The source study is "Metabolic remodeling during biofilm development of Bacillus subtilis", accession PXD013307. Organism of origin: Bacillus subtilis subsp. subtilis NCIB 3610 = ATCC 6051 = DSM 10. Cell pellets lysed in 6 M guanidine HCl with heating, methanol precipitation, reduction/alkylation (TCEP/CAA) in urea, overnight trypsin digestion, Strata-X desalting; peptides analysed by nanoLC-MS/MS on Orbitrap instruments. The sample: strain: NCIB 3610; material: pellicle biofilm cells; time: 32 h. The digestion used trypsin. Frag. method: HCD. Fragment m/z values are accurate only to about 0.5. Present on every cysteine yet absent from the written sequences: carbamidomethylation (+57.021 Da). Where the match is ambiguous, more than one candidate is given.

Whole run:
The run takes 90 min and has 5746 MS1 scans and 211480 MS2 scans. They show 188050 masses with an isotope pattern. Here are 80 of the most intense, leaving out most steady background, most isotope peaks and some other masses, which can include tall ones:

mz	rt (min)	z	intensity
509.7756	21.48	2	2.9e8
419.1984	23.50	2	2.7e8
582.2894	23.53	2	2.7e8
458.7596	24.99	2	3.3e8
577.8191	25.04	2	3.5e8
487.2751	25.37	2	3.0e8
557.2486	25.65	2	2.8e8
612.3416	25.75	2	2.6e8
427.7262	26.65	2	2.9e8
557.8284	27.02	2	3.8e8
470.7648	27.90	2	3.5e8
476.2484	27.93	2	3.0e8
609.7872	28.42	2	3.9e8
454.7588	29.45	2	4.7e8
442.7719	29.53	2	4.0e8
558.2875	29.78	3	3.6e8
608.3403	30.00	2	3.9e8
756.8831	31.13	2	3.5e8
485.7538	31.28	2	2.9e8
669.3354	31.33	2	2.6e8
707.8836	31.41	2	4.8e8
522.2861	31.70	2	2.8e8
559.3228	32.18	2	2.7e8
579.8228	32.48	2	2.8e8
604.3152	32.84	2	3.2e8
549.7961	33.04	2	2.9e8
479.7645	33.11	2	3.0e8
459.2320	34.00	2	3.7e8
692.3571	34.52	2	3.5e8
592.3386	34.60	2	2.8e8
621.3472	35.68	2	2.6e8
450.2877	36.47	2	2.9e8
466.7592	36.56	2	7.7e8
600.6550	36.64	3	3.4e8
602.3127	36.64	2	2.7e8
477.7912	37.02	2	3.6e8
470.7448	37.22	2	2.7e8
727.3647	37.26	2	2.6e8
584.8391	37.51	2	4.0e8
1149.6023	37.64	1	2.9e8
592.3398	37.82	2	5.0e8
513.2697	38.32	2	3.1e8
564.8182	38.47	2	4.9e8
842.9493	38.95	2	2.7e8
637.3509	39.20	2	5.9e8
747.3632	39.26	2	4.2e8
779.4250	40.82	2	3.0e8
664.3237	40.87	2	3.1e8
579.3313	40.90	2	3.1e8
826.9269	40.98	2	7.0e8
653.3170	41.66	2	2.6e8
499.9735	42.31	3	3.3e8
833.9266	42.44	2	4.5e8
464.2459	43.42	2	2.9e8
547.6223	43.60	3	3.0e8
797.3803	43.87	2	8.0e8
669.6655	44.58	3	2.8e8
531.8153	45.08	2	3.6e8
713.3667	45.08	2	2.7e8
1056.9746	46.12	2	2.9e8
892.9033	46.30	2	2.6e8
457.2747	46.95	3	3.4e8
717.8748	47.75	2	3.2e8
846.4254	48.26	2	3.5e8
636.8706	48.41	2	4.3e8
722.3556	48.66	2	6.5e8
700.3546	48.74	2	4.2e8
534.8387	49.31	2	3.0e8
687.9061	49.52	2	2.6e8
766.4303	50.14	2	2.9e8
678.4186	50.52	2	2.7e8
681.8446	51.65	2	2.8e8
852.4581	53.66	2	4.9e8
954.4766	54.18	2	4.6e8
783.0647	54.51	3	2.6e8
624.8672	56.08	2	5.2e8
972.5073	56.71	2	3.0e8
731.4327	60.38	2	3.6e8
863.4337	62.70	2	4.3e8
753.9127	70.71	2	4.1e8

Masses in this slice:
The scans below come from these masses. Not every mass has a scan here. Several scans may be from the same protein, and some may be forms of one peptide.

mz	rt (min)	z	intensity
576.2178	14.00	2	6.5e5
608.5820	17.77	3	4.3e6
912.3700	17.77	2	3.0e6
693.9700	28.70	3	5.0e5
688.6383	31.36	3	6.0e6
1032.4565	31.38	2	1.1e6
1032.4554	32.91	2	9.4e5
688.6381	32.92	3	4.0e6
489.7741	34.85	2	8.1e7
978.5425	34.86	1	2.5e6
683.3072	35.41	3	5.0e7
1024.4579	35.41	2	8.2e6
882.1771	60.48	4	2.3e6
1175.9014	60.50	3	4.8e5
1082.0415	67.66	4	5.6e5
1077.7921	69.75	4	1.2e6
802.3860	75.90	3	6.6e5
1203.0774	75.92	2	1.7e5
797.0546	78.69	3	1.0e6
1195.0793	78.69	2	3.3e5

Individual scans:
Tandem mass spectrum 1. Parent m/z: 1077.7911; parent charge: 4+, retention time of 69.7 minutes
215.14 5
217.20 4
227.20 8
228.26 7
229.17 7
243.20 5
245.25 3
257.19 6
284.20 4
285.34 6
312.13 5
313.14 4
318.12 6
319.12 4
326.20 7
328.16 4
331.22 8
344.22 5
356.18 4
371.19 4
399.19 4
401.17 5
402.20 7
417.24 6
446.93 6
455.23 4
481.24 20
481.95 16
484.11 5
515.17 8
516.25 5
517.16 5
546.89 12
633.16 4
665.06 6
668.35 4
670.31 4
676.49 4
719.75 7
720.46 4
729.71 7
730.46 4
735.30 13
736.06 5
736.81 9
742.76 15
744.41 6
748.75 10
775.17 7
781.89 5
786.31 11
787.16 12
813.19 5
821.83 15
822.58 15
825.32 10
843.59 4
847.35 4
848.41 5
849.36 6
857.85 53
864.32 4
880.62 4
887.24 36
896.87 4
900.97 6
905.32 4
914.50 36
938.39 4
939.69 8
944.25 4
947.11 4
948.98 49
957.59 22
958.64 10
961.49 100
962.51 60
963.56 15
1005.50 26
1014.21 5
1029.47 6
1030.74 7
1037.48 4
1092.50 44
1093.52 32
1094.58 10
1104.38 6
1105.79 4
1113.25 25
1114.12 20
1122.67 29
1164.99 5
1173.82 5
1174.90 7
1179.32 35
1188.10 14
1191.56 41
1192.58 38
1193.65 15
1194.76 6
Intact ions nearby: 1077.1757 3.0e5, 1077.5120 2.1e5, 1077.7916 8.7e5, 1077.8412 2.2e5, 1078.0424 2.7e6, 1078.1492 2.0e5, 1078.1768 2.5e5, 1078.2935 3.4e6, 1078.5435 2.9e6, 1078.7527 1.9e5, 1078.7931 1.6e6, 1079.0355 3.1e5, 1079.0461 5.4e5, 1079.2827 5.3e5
Sequence: ELAQLLEEHHEEIAALSIESMVQGASGMIVMPEGYLAGVR
Match confidence: almost certain, 98%
Alternatives: nothing close
From: L-Lysine--8-amino-7-oxononanoate transaminase (bioK, P53555)
Annotated peaks:
* 331.22 = y3
* 402.20 = y4
* 515.17 = y5
* 735.30 = y7
* 864.32 = y8
* 961.49 = y9
* 481.24 = y9++
* 1092.50 = y10
* 546.89 = y10++
* 1191.56 = y11
* 243.20 = b2
* 668.35 = b6
* 821.83 = b14++
* 857.85 = b15++
* 957.59 = b17++
* 825.32 = b22+++
* 939.69 = b26+++
* 1113.25 = b20-H2O++
* 215.14 = a2
* 786.31 = b13++ or b21-H2O+++
* 962.51 = y9 M+1
* 1093.52 = y10 M+1
* 1192.58 = y11 M+1

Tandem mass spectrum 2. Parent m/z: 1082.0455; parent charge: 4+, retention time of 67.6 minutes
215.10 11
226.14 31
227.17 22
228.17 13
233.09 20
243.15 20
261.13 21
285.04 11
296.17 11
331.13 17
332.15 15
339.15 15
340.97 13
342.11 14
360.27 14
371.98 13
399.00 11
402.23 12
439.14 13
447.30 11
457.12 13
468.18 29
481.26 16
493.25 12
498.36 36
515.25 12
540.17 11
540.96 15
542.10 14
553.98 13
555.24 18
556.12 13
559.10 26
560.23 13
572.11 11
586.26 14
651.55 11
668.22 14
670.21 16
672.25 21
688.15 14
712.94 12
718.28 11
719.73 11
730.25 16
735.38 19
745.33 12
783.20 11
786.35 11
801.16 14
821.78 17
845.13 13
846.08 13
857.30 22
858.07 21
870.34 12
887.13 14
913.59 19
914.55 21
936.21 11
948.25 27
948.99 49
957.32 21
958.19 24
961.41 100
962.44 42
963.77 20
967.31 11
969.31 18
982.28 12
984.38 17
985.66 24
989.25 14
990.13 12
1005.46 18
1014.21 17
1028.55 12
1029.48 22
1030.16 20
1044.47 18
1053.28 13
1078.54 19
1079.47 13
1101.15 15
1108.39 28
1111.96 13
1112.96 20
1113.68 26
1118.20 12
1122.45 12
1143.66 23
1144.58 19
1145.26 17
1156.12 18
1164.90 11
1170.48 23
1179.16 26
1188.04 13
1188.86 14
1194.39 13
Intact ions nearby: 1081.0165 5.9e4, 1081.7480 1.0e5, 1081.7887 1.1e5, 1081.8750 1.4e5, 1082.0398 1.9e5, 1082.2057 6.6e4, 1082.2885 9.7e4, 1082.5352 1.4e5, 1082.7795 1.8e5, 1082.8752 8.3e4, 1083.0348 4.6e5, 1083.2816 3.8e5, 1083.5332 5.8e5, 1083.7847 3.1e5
Sequence: ELAQLLEEHHEEIAALSIESMVQGASGMIVM(+15.99)PEGYLAGVR with an M+1 precursor
Match confidence: more likely than not, 65%
Alternatives: ELAQLLEEHHEEIAALSIESMVQGASGM(+15.99)IVMPEGYLAGVR with an M+1 precursor [less likely, 20%]; ELAQLLEEHHEEIAALSIESM(+15.99)VQGASGMIVMPEGYLAGVR with an M+1 precursor [less likely, 10%]
From: L-Lysine--8-amino-7-oxononanoate transaminase (bioK, P53555)
Annotated peaks (best match):
* 331.13 = y3
* 402.23 = y4
* 515.25 = y5
* 735.38 = y7
* 961.41 = y9
* 1108.39 = y10
* 243.15 = b2
* 555.24 = b5
* 1014.21 = b18++
* 498.36 = y5-NH3
* 296.17 = b3-H2O
* 215.10 = a2
* 962.44 = y9 M+1

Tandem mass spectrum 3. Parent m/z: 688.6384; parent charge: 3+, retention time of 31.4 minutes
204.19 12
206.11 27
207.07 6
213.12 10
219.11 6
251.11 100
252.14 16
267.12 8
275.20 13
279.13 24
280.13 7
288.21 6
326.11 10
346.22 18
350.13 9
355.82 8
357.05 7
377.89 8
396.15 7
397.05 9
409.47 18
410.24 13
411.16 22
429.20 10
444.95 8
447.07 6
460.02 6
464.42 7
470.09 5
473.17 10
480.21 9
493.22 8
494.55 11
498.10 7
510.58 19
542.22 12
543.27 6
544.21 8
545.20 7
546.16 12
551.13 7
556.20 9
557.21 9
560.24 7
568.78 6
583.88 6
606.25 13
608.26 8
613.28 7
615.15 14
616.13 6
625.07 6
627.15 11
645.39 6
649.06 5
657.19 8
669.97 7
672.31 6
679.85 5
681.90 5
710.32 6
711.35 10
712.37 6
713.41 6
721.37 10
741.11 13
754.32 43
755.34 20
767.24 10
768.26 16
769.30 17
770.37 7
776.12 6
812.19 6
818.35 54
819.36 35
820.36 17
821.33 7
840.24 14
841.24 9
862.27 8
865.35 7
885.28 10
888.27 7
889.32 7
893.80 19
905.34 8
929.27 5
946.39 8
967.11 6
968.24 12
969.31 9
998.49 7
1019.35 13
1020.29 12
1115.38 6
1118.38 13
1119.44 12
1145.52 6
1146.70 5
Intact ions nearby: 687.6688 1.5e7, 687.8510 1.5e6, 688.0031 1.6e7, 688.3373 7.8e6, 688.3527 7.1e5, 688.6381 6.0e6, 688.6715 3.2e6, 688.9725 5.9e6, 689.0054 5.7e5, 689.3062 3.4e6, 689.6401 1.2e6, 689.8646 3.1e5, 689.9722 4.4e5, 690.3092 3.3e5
Sequence: MFACEHENVQPDLM(+15.99)AAGK
Match confidence: almost certain, 99%
Alternatives: nothing close
From: L-Lysine--8-amino-7-oxononanoate transaminase (bioK, P53555)
Annotated peaks:
* 204.19 = y2
* 275.20 = y3
* 346.22 = y4
* 493.22 = y5
* 606.25 = y6
* 721.37 = y7
* 818.35 = y8
* 946.39 = y9
* 967.11 = y17++
* 279.13 = b2
* 350.13 = b3
* 905.34 = b7
* 1019.35 = b8
* 1118.38 = b9
* 672.31 = b11++
* 251.11 = a2
* 819.36 = y8 M+1

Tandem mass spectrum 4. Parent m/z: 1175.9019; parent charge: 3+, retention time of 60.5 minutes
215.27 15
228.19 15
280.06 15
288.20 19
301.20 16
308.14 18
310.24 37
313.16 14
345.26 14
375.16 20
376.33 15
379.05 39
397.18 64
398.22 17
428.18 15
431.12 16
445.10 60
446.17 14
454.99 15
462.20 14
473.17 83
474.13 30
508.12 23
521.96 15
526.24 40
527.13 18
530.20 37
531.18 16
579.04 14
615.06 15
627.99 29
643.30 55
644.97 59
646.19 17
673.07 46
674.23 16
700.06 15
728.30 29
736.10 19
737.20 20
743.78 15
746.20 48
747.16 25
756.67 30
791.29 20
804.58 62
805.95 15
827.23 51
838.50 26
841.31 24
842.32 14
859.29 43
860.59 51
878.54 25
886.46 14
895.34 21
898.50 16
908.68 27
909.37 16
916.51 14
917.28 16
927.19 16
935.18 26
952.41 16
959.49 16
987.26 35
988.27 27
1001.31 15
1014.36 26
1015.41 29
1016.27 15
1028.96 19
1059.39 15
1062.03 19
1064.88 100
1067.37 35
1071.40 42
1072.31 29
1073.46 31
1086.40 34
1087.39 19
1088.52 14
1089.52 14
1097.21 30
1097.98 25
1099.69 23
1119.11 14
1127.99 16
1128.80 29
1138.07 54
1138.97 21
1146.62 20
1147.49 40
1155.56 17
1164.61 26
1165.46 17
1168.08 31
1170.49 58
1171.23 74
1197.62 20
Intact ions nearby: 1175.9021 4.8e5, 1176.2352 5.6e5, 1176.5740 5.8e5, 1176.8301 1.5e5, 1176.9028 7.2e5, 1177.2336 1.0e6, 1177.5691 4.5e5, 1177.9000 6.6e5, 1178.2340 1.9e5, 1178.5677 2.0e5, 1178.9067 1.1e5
Sequence: N(+0.98)GYHGDTIGAVSVGSIELFHHVYGPLMFESYK
Match confidence: highly likely, 95%
Alternatives: nothing close
From: L-Lysine--8-amino-7-oxononanoate transaminase (bioK, P53555)
Annotated peaks:
* 310.24 = y2
* 397.18 = y3
* 526.24 = y4
* 673.07 = y5
* 917.28 = y7
* 1014.36 = y8
* 1071.40 = y9
* 473.17 = b4
* 530.20 = b5
* 644.97 = b6
* 746.20 = b7
* 859.29 = b8
* 916.51 = b9
* 987.26 = b10
* 1086.40 = b11
* 886.46 = b18++
* 1097.21 = b21++
* 1146.62 = b22++
* 308.14 = a3
* 804.58 = y13++ or y6
* 841.31 = b8-H2O or y22-H2O+++
* 398.22 = y3 M+1
* 474.13 = b4 M+1
* 527.13 = y4 M+1
* 531.18 = b5 M+1
* 674.23 = y5 M+1
* 747.16 = b7 M+1
* 988.27 = b10 M+1
* 1072.31 = y9 M+1
* 1087.39 = b11 M+1

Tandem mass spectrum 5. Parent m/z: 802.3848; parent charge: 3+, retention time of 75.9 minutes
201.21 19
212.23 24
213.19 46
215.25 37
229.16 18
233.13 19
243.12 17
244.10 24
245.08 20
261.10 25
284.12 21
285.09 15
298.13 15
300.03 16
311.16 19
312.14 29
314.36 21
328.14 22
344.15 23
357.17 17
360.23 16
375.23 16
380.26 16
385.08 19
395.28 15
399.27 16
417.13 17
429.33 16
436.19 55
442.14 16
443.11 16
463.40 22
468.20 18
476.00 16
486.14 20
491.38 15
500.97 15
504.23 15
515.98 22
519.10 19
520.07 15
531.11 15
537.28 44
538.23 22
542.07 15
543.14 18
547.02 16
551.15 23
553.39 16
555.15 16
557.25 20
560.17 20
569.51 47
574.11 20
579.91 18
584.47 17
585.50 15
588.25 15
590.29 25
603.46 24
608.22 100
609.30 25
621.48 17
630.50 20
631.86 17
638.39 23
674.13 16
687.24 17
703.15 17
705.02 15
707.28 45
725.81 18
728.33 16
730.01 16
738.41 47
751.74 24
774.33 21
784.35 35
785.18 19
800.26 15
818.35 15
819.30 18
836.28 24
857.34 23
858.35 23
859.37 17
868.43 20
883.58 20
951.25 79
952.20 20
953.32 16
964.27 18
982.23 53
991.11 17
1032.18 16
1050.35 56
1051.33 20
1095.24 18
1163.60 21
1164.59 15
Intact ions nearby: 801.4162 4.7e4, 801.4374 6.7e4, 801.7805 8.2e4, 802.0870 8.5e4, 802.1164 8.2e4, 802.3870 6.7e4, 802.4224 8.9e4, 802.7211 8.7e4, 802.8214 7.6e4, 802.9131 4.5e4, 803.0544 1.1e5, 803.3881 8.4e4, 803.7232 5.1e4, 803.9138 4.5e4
Sequence: ELCTTYDVLM(+15.99)IVDEVATGFGR
Match confidence: almost certain, 99%
Alternatives: nothing close
From: L-Lysine--8-amino-7-oxononanoate transaminase (bioK, P53555)
Annotated peaks:
* 436.19 = y4
* 537.28 = y5
* 608.22 = y6
* 707.28 = y7
* 836.28 = y8
* 951.25 = y9
* 1050.35 = y10
* 1163.60 = y11
* 243.12 = b2
* 504.23 = b4
* 982.23 = b8
* 1095.24 = b9
* 964.27 = b8-H2O
* 819.30 = y15++ or y8-NH3
* 609.30 = y6 M+1
* 952.20 = y9 M+1
* 1051.33 = y10 M+1
* 1164.59 = y11 M+1

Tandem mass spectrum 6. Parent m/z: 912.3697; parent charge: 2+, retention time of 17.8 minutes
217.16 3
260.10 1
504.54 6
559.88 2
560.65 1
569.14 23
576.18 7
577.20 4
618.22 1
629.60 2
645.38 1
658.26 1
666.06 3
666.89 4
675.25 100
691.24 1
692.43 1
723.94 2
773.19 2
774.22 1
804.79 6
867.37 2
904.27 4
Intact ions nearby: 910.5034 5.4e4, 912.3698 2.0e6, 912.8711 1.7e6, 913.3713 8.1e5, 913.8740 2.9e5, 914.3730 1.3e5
Sequence: SESGDPDECRDQCLR
Match confidence: highly likely, 90%
Alternatives: nothing close
From: L-Lysine--8-amino-7-oxononanoate transaminase (bioK, P53555)
Annotated peaks:
* 576.18 = y4
* 691.24 = y5
* 504.54 = y7++
* 569.14 = y8++
* 675.25 = y10++
* 804.79 = y13++
* 217.16 = b2

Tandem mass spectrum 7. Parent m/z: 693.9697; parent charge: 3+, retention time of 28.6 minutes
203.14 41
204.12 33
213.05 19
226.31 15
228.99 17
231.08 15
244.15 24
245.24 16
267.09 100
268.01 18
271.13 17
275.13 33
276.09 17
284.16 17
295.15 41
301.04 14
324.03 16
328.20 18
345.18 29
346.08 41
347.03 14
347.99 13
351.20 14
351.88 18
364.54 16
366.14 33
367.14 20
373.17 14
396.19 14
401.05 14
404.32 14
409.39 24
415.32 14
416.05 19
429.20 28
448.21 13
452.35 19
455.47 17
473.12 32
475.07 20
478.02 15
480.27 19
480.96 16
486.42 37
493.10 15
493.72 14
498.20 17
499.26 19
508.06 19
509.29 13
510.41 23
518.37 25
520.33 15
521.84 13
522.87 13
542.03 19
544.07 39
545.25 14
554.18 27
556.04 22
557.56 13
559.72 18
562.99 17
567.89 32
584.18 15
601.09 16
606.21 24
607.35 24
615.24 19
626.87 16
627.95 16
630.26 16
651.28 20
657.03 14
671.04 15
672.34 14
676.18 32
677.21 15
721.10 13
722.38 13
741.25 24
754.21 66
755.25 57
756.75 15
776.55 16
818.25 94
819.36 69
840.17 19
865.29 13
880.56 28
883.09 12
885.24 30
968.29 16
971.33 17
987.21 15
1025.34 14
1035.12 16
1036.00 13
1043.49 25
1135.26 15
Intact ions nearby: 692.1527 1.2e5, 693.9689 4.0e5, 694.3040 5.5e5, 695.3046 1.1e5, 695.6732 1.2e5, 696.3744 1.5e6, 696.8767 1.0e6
Against scan 3, the neutral mass is about 15.99 Da heavier. Recurring here: that scan's y3, y4, y5, y6 and y8. Moved by the same mass: scan 3's b2 to 295.15, b3 to 366.14.
Sequence: M(+15.99)FACEHENVQPDLM(+15.99)AAGK
Match confidence: almost certain, 99%
Alternatives: nothing close
From: L-Lysine--8-amino-7-oxononanoate transaminase (bioK, P53555)
Annotated peaks:
* 275.13 = y3
* 346.08 = y4
* 493.10 = y5
* 606.21 = y6
* 818.25 = y8
* 295.15 = b2
* 366.14 = b3
* 518.37 = b8++
* 567.89 = b9++
* 267.09 = a2
* 328.20 = y4-H2O or b5++

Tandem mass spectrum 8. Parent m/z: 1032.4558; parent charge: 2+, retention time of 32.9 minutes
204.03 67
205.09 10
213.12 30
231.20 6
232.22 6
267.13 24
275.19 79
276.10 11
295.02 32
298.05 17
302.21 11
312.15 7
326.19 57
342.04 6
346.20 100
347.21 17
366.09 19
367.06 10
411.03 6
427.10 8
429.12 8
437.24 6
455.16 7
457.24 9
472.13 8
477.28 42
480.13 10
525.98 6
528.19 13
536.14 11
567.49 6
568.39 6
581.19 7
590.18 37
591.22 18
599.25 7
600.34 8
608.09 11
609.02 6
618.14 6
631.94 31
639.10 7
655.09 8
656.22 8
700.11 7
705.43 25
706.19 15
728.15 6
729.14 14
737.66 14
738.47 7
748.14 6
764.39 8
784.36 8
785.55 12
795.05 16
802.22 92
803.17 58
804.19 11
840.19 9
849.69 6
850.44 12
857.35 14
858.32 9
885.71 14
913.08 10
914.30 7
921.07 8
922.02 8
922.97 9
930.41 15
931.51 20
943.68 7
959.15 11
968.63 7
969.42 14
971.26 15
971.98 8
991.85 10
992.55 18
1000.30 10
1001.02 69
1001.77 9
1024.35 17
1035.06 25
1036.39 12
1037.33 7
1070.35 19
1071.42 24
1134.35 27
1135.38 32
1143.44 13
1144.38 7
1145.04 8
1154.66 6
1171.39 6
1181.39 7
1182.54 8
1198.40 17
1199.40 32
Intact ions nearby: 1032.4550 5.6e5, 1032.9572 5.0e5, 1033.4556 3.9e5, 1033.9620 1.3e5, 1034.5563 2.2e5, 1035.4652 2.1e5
Same neutral mass as scan 3, in a different charge state, but 2 min later. A modification may sit on another residue here, which would move the fragments between the two sites. The peaks in common include scan 3's y2, y3 and y4.
Sequence: M(+15.99)FACEHENVQPDLMAAGK
Match confidence: almost certain, 99%
Alternatives: nothing close
From: L-Lysine--8-amino-7-oxononanoate transaminase (bioK, P53555)
Annotated peaks:
* 204.03 = y2
* 275.19 = y3
* 346.20 = y4
* 477.28 = y5
* 590.18 = y6
* 802.22 = y8
* 930.41 = y9
* 1143.44 = y11
* 295.02 = b2
* 366.09 = b3
* 525.98 = b4
* 655.09 = b5
* 921.07 = b7
* 1035.06 = b8
* 1134.35 = b9
* 631.94 = b10++
* 784.36 = y8-H2O
* 267.13 = a2
* 705.43 = y7 or y13++
* 591.22 = y6 M+1
* 803.17 = y8 M+1
* 1144.38 = y11 M+1

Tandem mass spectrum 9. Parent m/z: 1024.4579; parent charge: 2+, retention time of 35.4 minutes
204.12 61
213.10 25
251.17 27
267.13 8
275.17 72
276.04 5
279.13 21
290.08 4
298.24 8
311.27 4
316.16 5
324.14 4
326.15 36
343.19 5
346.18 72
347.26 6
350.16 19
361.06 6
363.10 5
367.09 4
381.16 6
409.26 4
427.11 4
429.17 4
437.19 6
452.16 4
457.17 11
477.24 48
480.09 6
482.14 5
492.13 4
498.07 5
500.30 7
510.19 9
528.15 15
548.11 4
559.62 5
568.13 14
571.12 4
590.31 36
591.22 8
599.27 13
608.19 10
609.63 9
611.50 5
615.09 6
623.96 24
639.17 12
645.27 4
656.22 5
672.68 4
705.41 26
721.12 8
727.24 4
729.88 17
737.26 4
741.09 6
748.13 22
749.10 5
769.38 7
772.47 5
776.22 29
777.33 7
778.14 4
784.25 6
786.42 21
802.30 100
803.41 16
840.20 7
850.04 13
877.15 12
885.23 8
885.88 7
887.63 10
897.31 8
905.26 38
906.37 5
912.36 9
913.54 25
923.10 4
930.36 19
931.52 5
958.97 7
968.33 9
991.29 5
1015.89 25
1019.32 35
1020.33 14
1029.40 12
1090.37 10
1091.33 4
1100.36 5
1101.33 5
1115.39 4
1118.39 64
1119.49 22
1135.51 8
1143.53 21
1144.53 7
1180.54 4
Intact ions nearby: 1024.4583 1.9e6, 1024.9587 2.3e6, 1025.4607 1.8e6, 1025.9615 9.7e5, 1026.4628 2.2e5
Compared with scan 3, this peptide measures about 15.99 Da lighter. Recurring here: that scan's b2, b3, b7, b8, b9, y2, y3 and y4. Shifted by that mass: scan 3's y5 to 477.24, y6 to 590.31, y7 to 705.41, y8 to 802.30, y9 to 930.36.
Sequence: MFACEHENVQPDLMAAGK
Match confidence: almost certain, 99%
Alternatives: nothing close
From: L-Lysine--8-amino-7-oxononanoate transaminase (bioK, P53555)
Annotated peaks:
* 204.12 = y2
* 275.17 = y3
* 346.18 = y4
* 477.24 = y5
* 590.31 = y6
* 705.41 = y7
* 802.30 = y8
* 930.36 = y9
* 1029.40 = y10
* 1143.53 = y11
* 850.04 = y15++
* 958.97 = y17++
* 279.13 = b2
* 350.16 = b3
* 510.19 = b4
* 639.17 = b5
* 776.22 = b6
* 905.26 = b7
* 1019.32 = b8
* 1118.39 = b9
* 623.96 = b10++
* 729.88 = b12++
* 786.42 = b13++
* 492.13 = b4-H2O
* 1100.36 = b9-H2O
* 1101.33 = b9-NH3
* 251.17 = a2
* 482.14 = a4
* 991.29 = a8
* 591.22 = y6 M+1
* 777.33 = b6 M+1
* 803.41 = y8 M+1
* 906.37 = b7 M+1
* 931.52 = y9 M+1
* 1020.33 = b8 M+1
* 1119.49 = b9 M+1
* 1144.53 = y11 M+1

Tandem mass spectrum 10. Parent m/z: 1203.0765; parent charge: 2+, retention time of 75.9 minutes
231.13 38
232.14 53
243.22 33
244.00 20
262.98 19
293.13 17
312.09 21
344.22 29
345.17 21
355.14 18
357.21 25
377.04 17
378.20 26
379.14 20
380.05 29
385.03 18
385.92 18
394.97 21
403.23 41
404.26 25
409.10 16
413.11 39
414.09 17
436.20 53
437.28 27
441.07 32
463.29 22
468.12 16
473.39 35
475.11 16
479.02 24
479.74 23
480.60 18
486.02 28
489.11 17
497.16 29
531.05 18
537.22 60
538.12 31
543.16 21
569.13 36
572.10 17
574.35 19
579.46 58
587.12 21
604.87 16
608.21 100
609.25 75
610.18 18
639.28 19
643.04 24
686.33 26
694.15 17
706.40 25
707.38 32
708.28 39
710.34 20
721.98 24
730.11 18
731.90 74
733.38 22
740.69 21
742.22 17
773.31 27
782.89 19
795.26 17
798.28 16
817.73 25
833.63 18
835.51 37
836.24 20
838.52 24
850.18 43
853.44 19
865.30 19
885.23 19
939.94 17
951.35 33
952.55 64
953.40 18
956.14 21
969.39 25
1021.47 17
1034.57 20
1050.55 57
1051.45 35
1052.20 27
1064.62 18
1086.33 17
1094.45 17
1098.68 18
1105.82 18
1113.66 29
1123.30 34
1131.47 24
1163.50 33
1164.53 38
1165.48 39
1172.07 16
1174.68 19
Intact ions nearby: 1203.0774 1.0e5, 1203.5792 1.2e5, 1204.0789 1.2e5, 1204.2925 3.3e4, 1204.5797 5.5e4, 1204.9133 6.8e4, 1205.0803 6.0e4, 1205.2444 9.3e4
The same neutral mass as scan 5, in a different charge state and at about the same time. Recurring here: that scan's y4, y5, y6, y7, y8, y9, y10 and y11.
Sequence: ELCTTYDVLM(+15.99)IVDEVATGFGR
Match confidence: almost certain, 99%
Alternatives: nothing close
From: L-Lysine--8-amino-7-oxononanoate transaminase (bioK, P53555)
Annotated peaks:
* 232.14 = y2
* 436.20 = y4
* 537.22 = y5
* 608.21 = y6
* 707.38 = y7
* 836.24 = y8
* 951.35 = y9
* 1050.55 = y10
* 1163.50 = y11
* 243.22 = b2
* 403.23 = b3
* 385.03 = b3-H2O
* 587.12 = b5-H2O
* 865.30 = b7-H2O
* 1051.45 = y10 M+1

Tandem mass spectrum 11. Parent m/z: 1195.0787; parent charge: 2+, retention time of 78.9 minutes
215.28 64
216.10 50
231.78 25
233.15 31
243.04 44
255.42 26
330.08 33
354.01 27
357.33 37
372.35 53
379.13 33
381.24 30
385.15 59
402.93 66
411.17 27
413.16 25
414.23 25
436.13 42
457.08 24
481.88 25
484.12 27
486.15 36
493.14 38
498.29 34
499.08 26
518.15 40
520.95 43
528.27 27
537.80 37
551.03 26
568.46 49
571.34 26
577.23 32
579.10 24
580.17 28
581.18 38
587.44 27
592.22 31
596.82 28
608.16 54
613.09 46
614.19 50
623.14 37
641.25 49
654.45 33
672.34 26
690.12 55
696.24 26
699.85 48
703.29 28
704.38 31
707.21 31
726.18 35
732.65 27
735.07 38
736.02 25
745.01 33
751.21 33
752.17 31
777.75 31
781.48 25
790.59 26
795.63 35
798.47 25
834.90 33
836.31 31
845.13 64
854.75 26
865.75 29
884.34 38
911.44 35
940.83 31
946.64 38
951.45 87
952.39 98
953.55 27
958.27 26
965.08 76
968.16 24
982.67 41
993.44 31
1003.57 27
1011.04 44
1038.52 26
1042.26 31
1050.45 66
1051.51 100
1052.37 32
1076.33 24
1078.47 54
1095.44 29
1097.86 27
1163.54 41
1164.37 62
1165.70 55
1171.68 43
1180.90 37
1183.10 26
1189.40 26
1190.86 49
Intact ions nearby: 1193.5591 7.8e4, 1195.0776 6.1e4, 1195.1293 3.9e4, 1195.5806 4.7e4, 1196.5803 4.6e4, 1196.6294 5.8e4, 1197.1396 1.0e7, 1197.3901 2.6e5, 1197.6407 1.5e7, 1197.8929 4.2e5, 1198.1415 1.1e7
Compared with scan 5, the neutral mass is about 15.99 Da lighter. Shared peaks include that scan's b9, y4, y6, y7, y8, y9, y10 and y11.
Sequence: ELCTTYDVLMIVDEVATGFGR
Match confidence: almost certain, 99%
Alternatives: nothing close
From: L-Lysine--8-amino-7-oxononanoate transaminase (bioK, P53555)
Annotated peaks:
* 379.13 = y3
* 436.13 = y4
* 608.16 = y6
* 707.21 = y7
* 836.31 = y8
* 951.45 = y9
* 1050.45 = y10
* 1163.54 = y11
* 704.38 = y13++
* 243.04 = b2
* 402.93 = b3
* 1095.44 = b9
* 486.15 = b4-H2O

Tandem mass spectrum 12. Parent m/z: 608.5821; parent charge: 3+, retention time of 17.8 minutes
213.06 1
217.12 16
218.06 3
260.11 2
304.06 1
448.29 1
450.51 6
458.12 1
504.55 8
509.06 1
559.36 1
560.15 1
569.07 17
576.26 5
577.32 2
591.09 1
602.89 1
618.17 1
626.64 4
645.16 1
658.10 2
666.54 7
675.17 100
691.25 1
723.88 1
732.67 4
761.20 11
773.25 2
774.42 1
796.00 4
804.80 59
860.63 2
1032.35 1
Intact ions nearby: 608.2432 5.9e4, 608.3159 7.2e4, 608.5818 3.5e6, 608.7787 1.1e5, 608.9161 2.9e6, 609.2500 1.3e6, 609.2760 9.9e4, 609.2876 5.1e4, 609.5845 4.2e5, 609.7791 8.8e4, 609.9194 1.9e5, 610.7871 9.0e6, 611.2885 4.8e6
Same neutral mass as scan 6, in a different charge state and at about the same time. Recurring here: scan 6's b2, y4, y7++, y8++, y10++ and y13++.
Sequence: SESGDPDECRDQCLR
Match confidence: almost certain, 99%
Alternatives: nothing close
From: L-Lysine--8-amino-7-oxononanoate transaminase (bioK, P53555)
Annotated peaks:
* 576.26 = y4
* 504.55 = y7++
* 569.07 = y8++
* 626.64 = y9++
* 675.17 = y10++
* 450.51 = y10+++
* 732.67 = y11++
* 761.20 = y12++
* 804.80 = y13++
* 217.12 = b2
* 577.32 = y4 M+1

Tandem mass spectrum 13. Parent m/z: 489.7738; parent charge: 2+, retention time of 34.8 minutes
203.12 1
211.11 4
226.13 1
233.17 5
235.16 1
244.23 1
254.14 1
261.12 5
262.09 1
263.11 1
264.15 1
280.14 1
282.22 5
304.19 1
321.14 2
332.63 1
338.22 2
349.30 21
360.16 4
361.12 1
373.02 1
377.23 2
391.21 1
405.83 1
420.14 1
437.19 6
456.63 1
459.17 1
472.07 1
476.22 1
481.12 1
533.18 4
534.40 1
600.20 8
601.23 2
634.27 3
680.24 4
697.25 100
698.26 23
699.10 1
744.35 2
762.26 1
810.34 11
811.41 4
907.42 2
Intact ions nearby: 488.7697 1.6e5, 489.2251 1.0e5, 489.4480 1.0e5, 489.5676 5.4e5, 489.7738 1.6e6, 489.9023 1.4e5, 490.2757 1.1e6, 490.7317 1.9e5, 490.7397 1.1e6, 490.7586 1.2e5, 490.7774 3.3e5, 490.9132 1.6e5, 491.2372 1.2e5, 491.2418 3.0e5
Sequence: APIPYVYR
Match confidence: almost certain, 99%
Alternatives: nothing close
From: L-Lysine--8-amino-7-oxononanoate transaminase (bioK, P53555)
Annotated peaks:
* 338.22 = y2
* 437.19 = y3
* 600.20 = y4
* 697.25 = y5
* 349.30 = y5++
* 810.34 = y6
* 907.42 = y7
* 282.22 = b3
* 321.14 = y2-NH3
* 680.24 = y5-NH3
* 601.23 = y4 M+1
* 698.26 = y5 M+1
* 811.41 = y6 M+1

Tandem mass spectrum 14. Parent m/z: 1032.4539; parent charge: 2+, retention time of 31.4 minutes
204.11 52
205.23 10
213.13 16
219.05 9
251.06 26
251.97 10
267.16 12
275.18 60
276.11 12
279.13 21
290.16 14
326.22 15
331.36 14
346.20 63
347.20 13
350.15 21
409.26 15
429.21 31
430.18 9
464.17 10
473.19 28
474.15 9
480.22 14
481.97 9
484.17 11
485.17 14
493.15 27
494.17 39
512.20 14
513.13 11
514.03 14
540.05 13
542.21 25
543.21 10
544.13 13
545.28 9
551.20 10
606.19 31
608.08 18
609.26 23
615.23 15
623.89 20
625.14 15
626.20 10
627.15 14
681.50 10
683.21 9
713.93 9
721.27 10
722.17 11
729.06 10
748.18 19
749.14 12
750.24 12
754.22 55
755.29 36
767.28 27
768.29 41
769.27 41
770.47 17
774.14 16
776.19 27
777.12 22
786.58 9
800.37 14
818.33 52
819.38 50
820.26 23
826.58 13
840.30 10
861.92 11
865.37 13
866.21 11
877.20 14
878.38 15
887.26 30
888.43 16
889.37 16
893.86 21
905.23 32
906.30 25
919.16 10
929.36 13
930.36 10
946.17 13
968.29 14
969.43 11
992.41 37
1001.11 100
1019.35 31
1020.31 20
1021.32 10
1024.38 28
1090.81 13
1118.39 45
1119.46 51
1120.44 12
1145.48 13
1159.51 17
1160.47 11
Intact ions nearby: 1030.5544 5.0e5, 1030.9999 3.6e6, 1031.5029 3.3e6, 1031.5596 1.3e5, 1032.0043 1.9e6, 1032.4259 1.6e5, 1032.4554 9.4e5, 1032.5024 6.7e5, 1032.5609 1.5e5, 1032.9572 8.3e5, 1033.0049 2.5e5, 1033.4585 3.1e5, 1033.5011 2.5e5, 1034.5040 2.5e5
Same neutral mass as scan 3, at another charge and at about the same time. Recurring here: that scan's b9, y2, y3, y4, y5, y6, y7 and y8.
Sequence: MFACEHENVQPDLM(+15.99)AAGK
Match confidence: almost certain, 99%
Alternatives: nothing close
From: L-Lysine--8-amino-7-oxononanoate transaminase (bioK, P53555)
Annotated peaks:
* 204.11 = y2
* 275.18 = y3
* 346.20 = y4
* 493.15 = y5
* 606.19 = y6
* 721.27 = y7
* 818.33 = y8
* 1159.51 = y11
* 279.13 = b2
* 350.15 = b3
* 776.19 = b6
* 905.23 = b7
* 1019.35 = b8
* 1118.39 = b9
* 800.37 = y8-H2O
* 929.36 = y9-NH3
* 887.26 = b7-H2O
* 251.06 = a2
* 888.43 = b7-H2O M+1
* 930.36 = y9-NH3 M+1
* 1020.31 = b8 M+1
* 1160.47 = y11 M+1

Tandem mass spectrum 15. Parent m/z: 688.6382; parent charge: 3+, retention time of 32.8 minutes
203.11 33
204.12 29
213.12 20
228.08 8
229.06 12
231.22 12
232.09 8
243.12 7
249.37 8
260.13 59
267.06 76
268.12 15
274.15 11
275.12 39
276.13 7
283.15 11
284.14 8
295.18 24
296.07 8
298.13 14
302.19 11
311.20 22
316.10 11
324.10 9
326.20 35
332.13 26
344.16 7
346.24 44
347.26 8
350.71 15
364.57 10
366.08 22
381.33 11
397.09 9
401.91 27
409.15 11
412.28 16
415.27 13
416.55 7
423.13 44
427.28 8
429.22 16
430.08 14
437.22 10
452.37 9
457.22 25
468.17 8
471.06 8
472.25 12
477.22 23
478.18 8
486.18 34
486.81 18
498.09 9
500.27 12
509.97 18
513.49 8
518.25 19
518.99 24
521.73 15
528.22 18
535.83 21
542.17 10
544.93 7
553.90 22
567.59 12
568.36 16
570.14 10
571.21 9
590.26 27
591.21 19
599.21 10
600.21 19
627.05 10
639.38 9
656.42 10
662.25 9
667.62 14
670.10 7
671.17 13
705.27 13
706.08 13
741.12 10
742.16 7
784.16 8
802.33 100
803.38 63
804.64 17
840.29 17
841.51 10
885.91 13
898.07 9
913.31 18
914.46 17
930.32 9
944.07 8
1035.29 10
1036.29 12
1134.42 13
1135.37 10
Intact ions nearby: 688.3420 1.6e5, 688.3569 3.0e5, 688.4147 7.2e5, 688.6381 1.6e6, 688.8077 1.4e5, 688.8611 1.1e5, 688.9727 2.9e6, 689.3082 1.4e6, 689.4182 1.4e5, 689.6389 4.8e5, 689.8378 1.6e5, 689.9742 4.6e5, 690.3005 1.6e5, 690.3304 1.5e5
The same neutral mass as scan 14, at another charge. A modification may sit on another residue here, which would move the fragments between the two sites. The peaks in common include scan 14's y2, y3 and y4.
Sequence: M(+15.99)FACEHENVQPDLMAAGK
Match confidence: almost certain, 99%
Alternatives: nothing close
From: L-Lysine--8-amino-7-oxononanoate transaminase (bioK, P53555)
Annotated peaks:
* 204.12 = y2
* 275.12 = y3
* 346.24 = y4
* 477.22 = y5
* 590.26 = y6
* 802.33 = y8
* 366.08 = b3
* 1035.29 = b8
* 518.25 = b8++
* 1134.42 = b9
* 267.06 = a2
* 705.27 = y7 or y13++
* 478.18 = y5 M+1
* 803.38 = y8 M+1
* 1135.37 = b9 M+1

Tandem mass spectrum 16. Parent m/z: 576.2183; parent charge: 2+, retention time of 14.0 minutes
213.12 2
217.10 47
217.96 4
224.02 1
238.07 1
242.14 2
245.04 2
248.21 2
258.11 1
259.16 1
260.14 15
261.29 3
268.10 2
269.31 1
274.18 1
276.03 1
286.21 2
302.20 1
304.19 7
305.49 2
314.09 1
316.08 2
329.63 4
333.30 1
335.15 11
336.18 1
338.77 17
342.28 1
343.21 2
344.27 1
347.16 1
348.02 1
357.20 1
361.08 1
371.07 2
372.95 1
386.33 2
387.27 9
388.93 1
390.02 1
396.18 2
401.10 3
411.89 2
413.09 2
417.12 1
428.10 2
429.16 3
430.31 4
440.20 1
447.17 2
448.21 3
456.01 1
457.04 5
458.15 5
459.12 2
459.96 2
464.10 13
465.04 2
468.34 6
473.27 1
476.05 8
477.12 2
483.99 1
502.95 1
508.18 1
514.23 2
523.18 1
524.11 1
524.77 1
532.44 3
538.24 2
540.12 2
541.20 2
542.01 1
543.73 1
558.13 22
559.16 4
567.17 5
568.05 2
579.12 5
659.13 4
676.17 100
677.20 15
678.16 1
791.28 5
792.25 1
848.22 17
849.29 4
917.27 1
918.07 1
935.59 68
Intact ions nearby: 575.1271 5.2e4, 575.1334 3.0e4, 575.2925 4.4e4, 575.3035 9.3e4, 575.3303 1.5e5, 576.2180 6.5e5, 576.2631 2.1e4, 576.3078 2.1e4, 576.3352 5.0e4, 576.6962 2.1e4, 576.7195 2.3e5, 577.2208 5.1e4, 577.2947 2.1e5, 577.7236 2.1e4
Relative to scan 12, this peptide measures about 672.30 Da lighter. Recurring here: that scan's b2. Moved by the same mass, divided by the ion's charge: scan 12's y10++ to 338.77 (y5++ here), y11++ to 396.18 (y6++ here).
Sequence: SESGDPDECR
Match confidence: almost certain, 99%
Alternatives: nothing close
From: L-Lysine--8-amino-7-oxononanoate transaminase (bioK, P53555)
Annotated peaks:
* 335.15 = y2
* 464.10 = y3
* 579.12 = y4
* 676.17 = y5
* 338.77 = y5++
* 791.28 = y6
* 396.18 = y6++
* 848.22 = y7
* 217.10 = b2
* 304.19 = b3
* 476.05 = b5
* 659.13 = y5-NH3
* 387.27 = y6-H2O++
* 343.21 = b4-H2O
* 458.15 = b5-H2O
* 448.21 = a5
* 567.17 = prec-H2O++
* 465.04 = y3 M+1
* 477.12 = b5 M+1
* 677.20 = y5 M+1
* 792.25 = y6 M+1
* 849.29 = y7 M+1

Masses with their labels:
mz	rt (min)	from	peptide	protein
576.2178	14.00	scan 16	SESGDPDECR	bioK
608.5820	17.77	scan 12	SESGDPDECRDQCLR	bioK
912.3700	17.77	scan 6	SESGDPDECRDQCLR	bioK
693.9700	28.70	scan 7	M(+15.99)FACEHENVQPDLM(+15.99)AAGK	bioK
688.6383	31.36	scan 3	MFACEHENVQPDLM(+15.99)AAGK	bioK
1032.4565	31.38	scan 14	MFACEHENVQPDLM(+15.99)AAGK	bioK
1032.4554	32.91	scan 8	M(+15.99)FACEHENVQPDLMAAGK	bioK
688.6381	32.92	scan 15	M(+15.99)FACEHENVQPDLMAAGK	bioK
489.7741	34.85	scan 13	APIPYVYR	bioK
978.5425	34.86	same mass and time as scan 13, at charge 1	APIPYVYR	bioK
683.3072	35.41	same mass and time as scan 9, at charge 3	MFACEHENVQPDLMAAGK	bioK
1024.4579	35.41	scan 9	MFACEHENVQPDLMAAGK	bioK
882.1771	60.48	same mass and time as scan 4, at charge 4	N(+0.98)GYHGDTIGAVSVGSIELFHHVYGPLMFESYK	bioK
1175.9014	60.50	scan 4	N(+0.98)GYHGDTIGAVSVGSIELFHHVYGPLMFESYK	bioK
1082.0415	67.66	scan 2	ELAQLLEEHHEEIAALSIESMVQGASGMIVM(+15.99)PEGYLAGVR with an M+1 precursor (site uncertain)	bioK
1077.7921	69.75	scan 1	ELAQLLEEHHEEIAALSIESMVQGASGMIVMPEGYLAGVR	bioK
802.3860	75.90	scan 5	ELCTTYDVLM(+15.99)IVDEVATGFGR	bioK
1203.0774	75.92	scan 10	ELCTTYDVLM(+15.99)IVDEVATGFGR	bioK
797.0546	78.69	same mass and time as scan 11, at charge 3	ELCTTYDVLMIVDEVATGFGR	bioK
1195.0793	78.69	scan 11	ELCTTYDVLMIVDEVATGFGR	bioK

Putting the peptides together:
- Scans 1, 2, 3, 4, 5, 6, 7, 8, 9, 10, 11, 12, 13, 14, 15 and 16: 7 peptides of L-Lysine--8-amino-7-oxononanoate transaminase (bioK, P53555). These scans cover residues 144-259 and 263-280 of its 448 residues.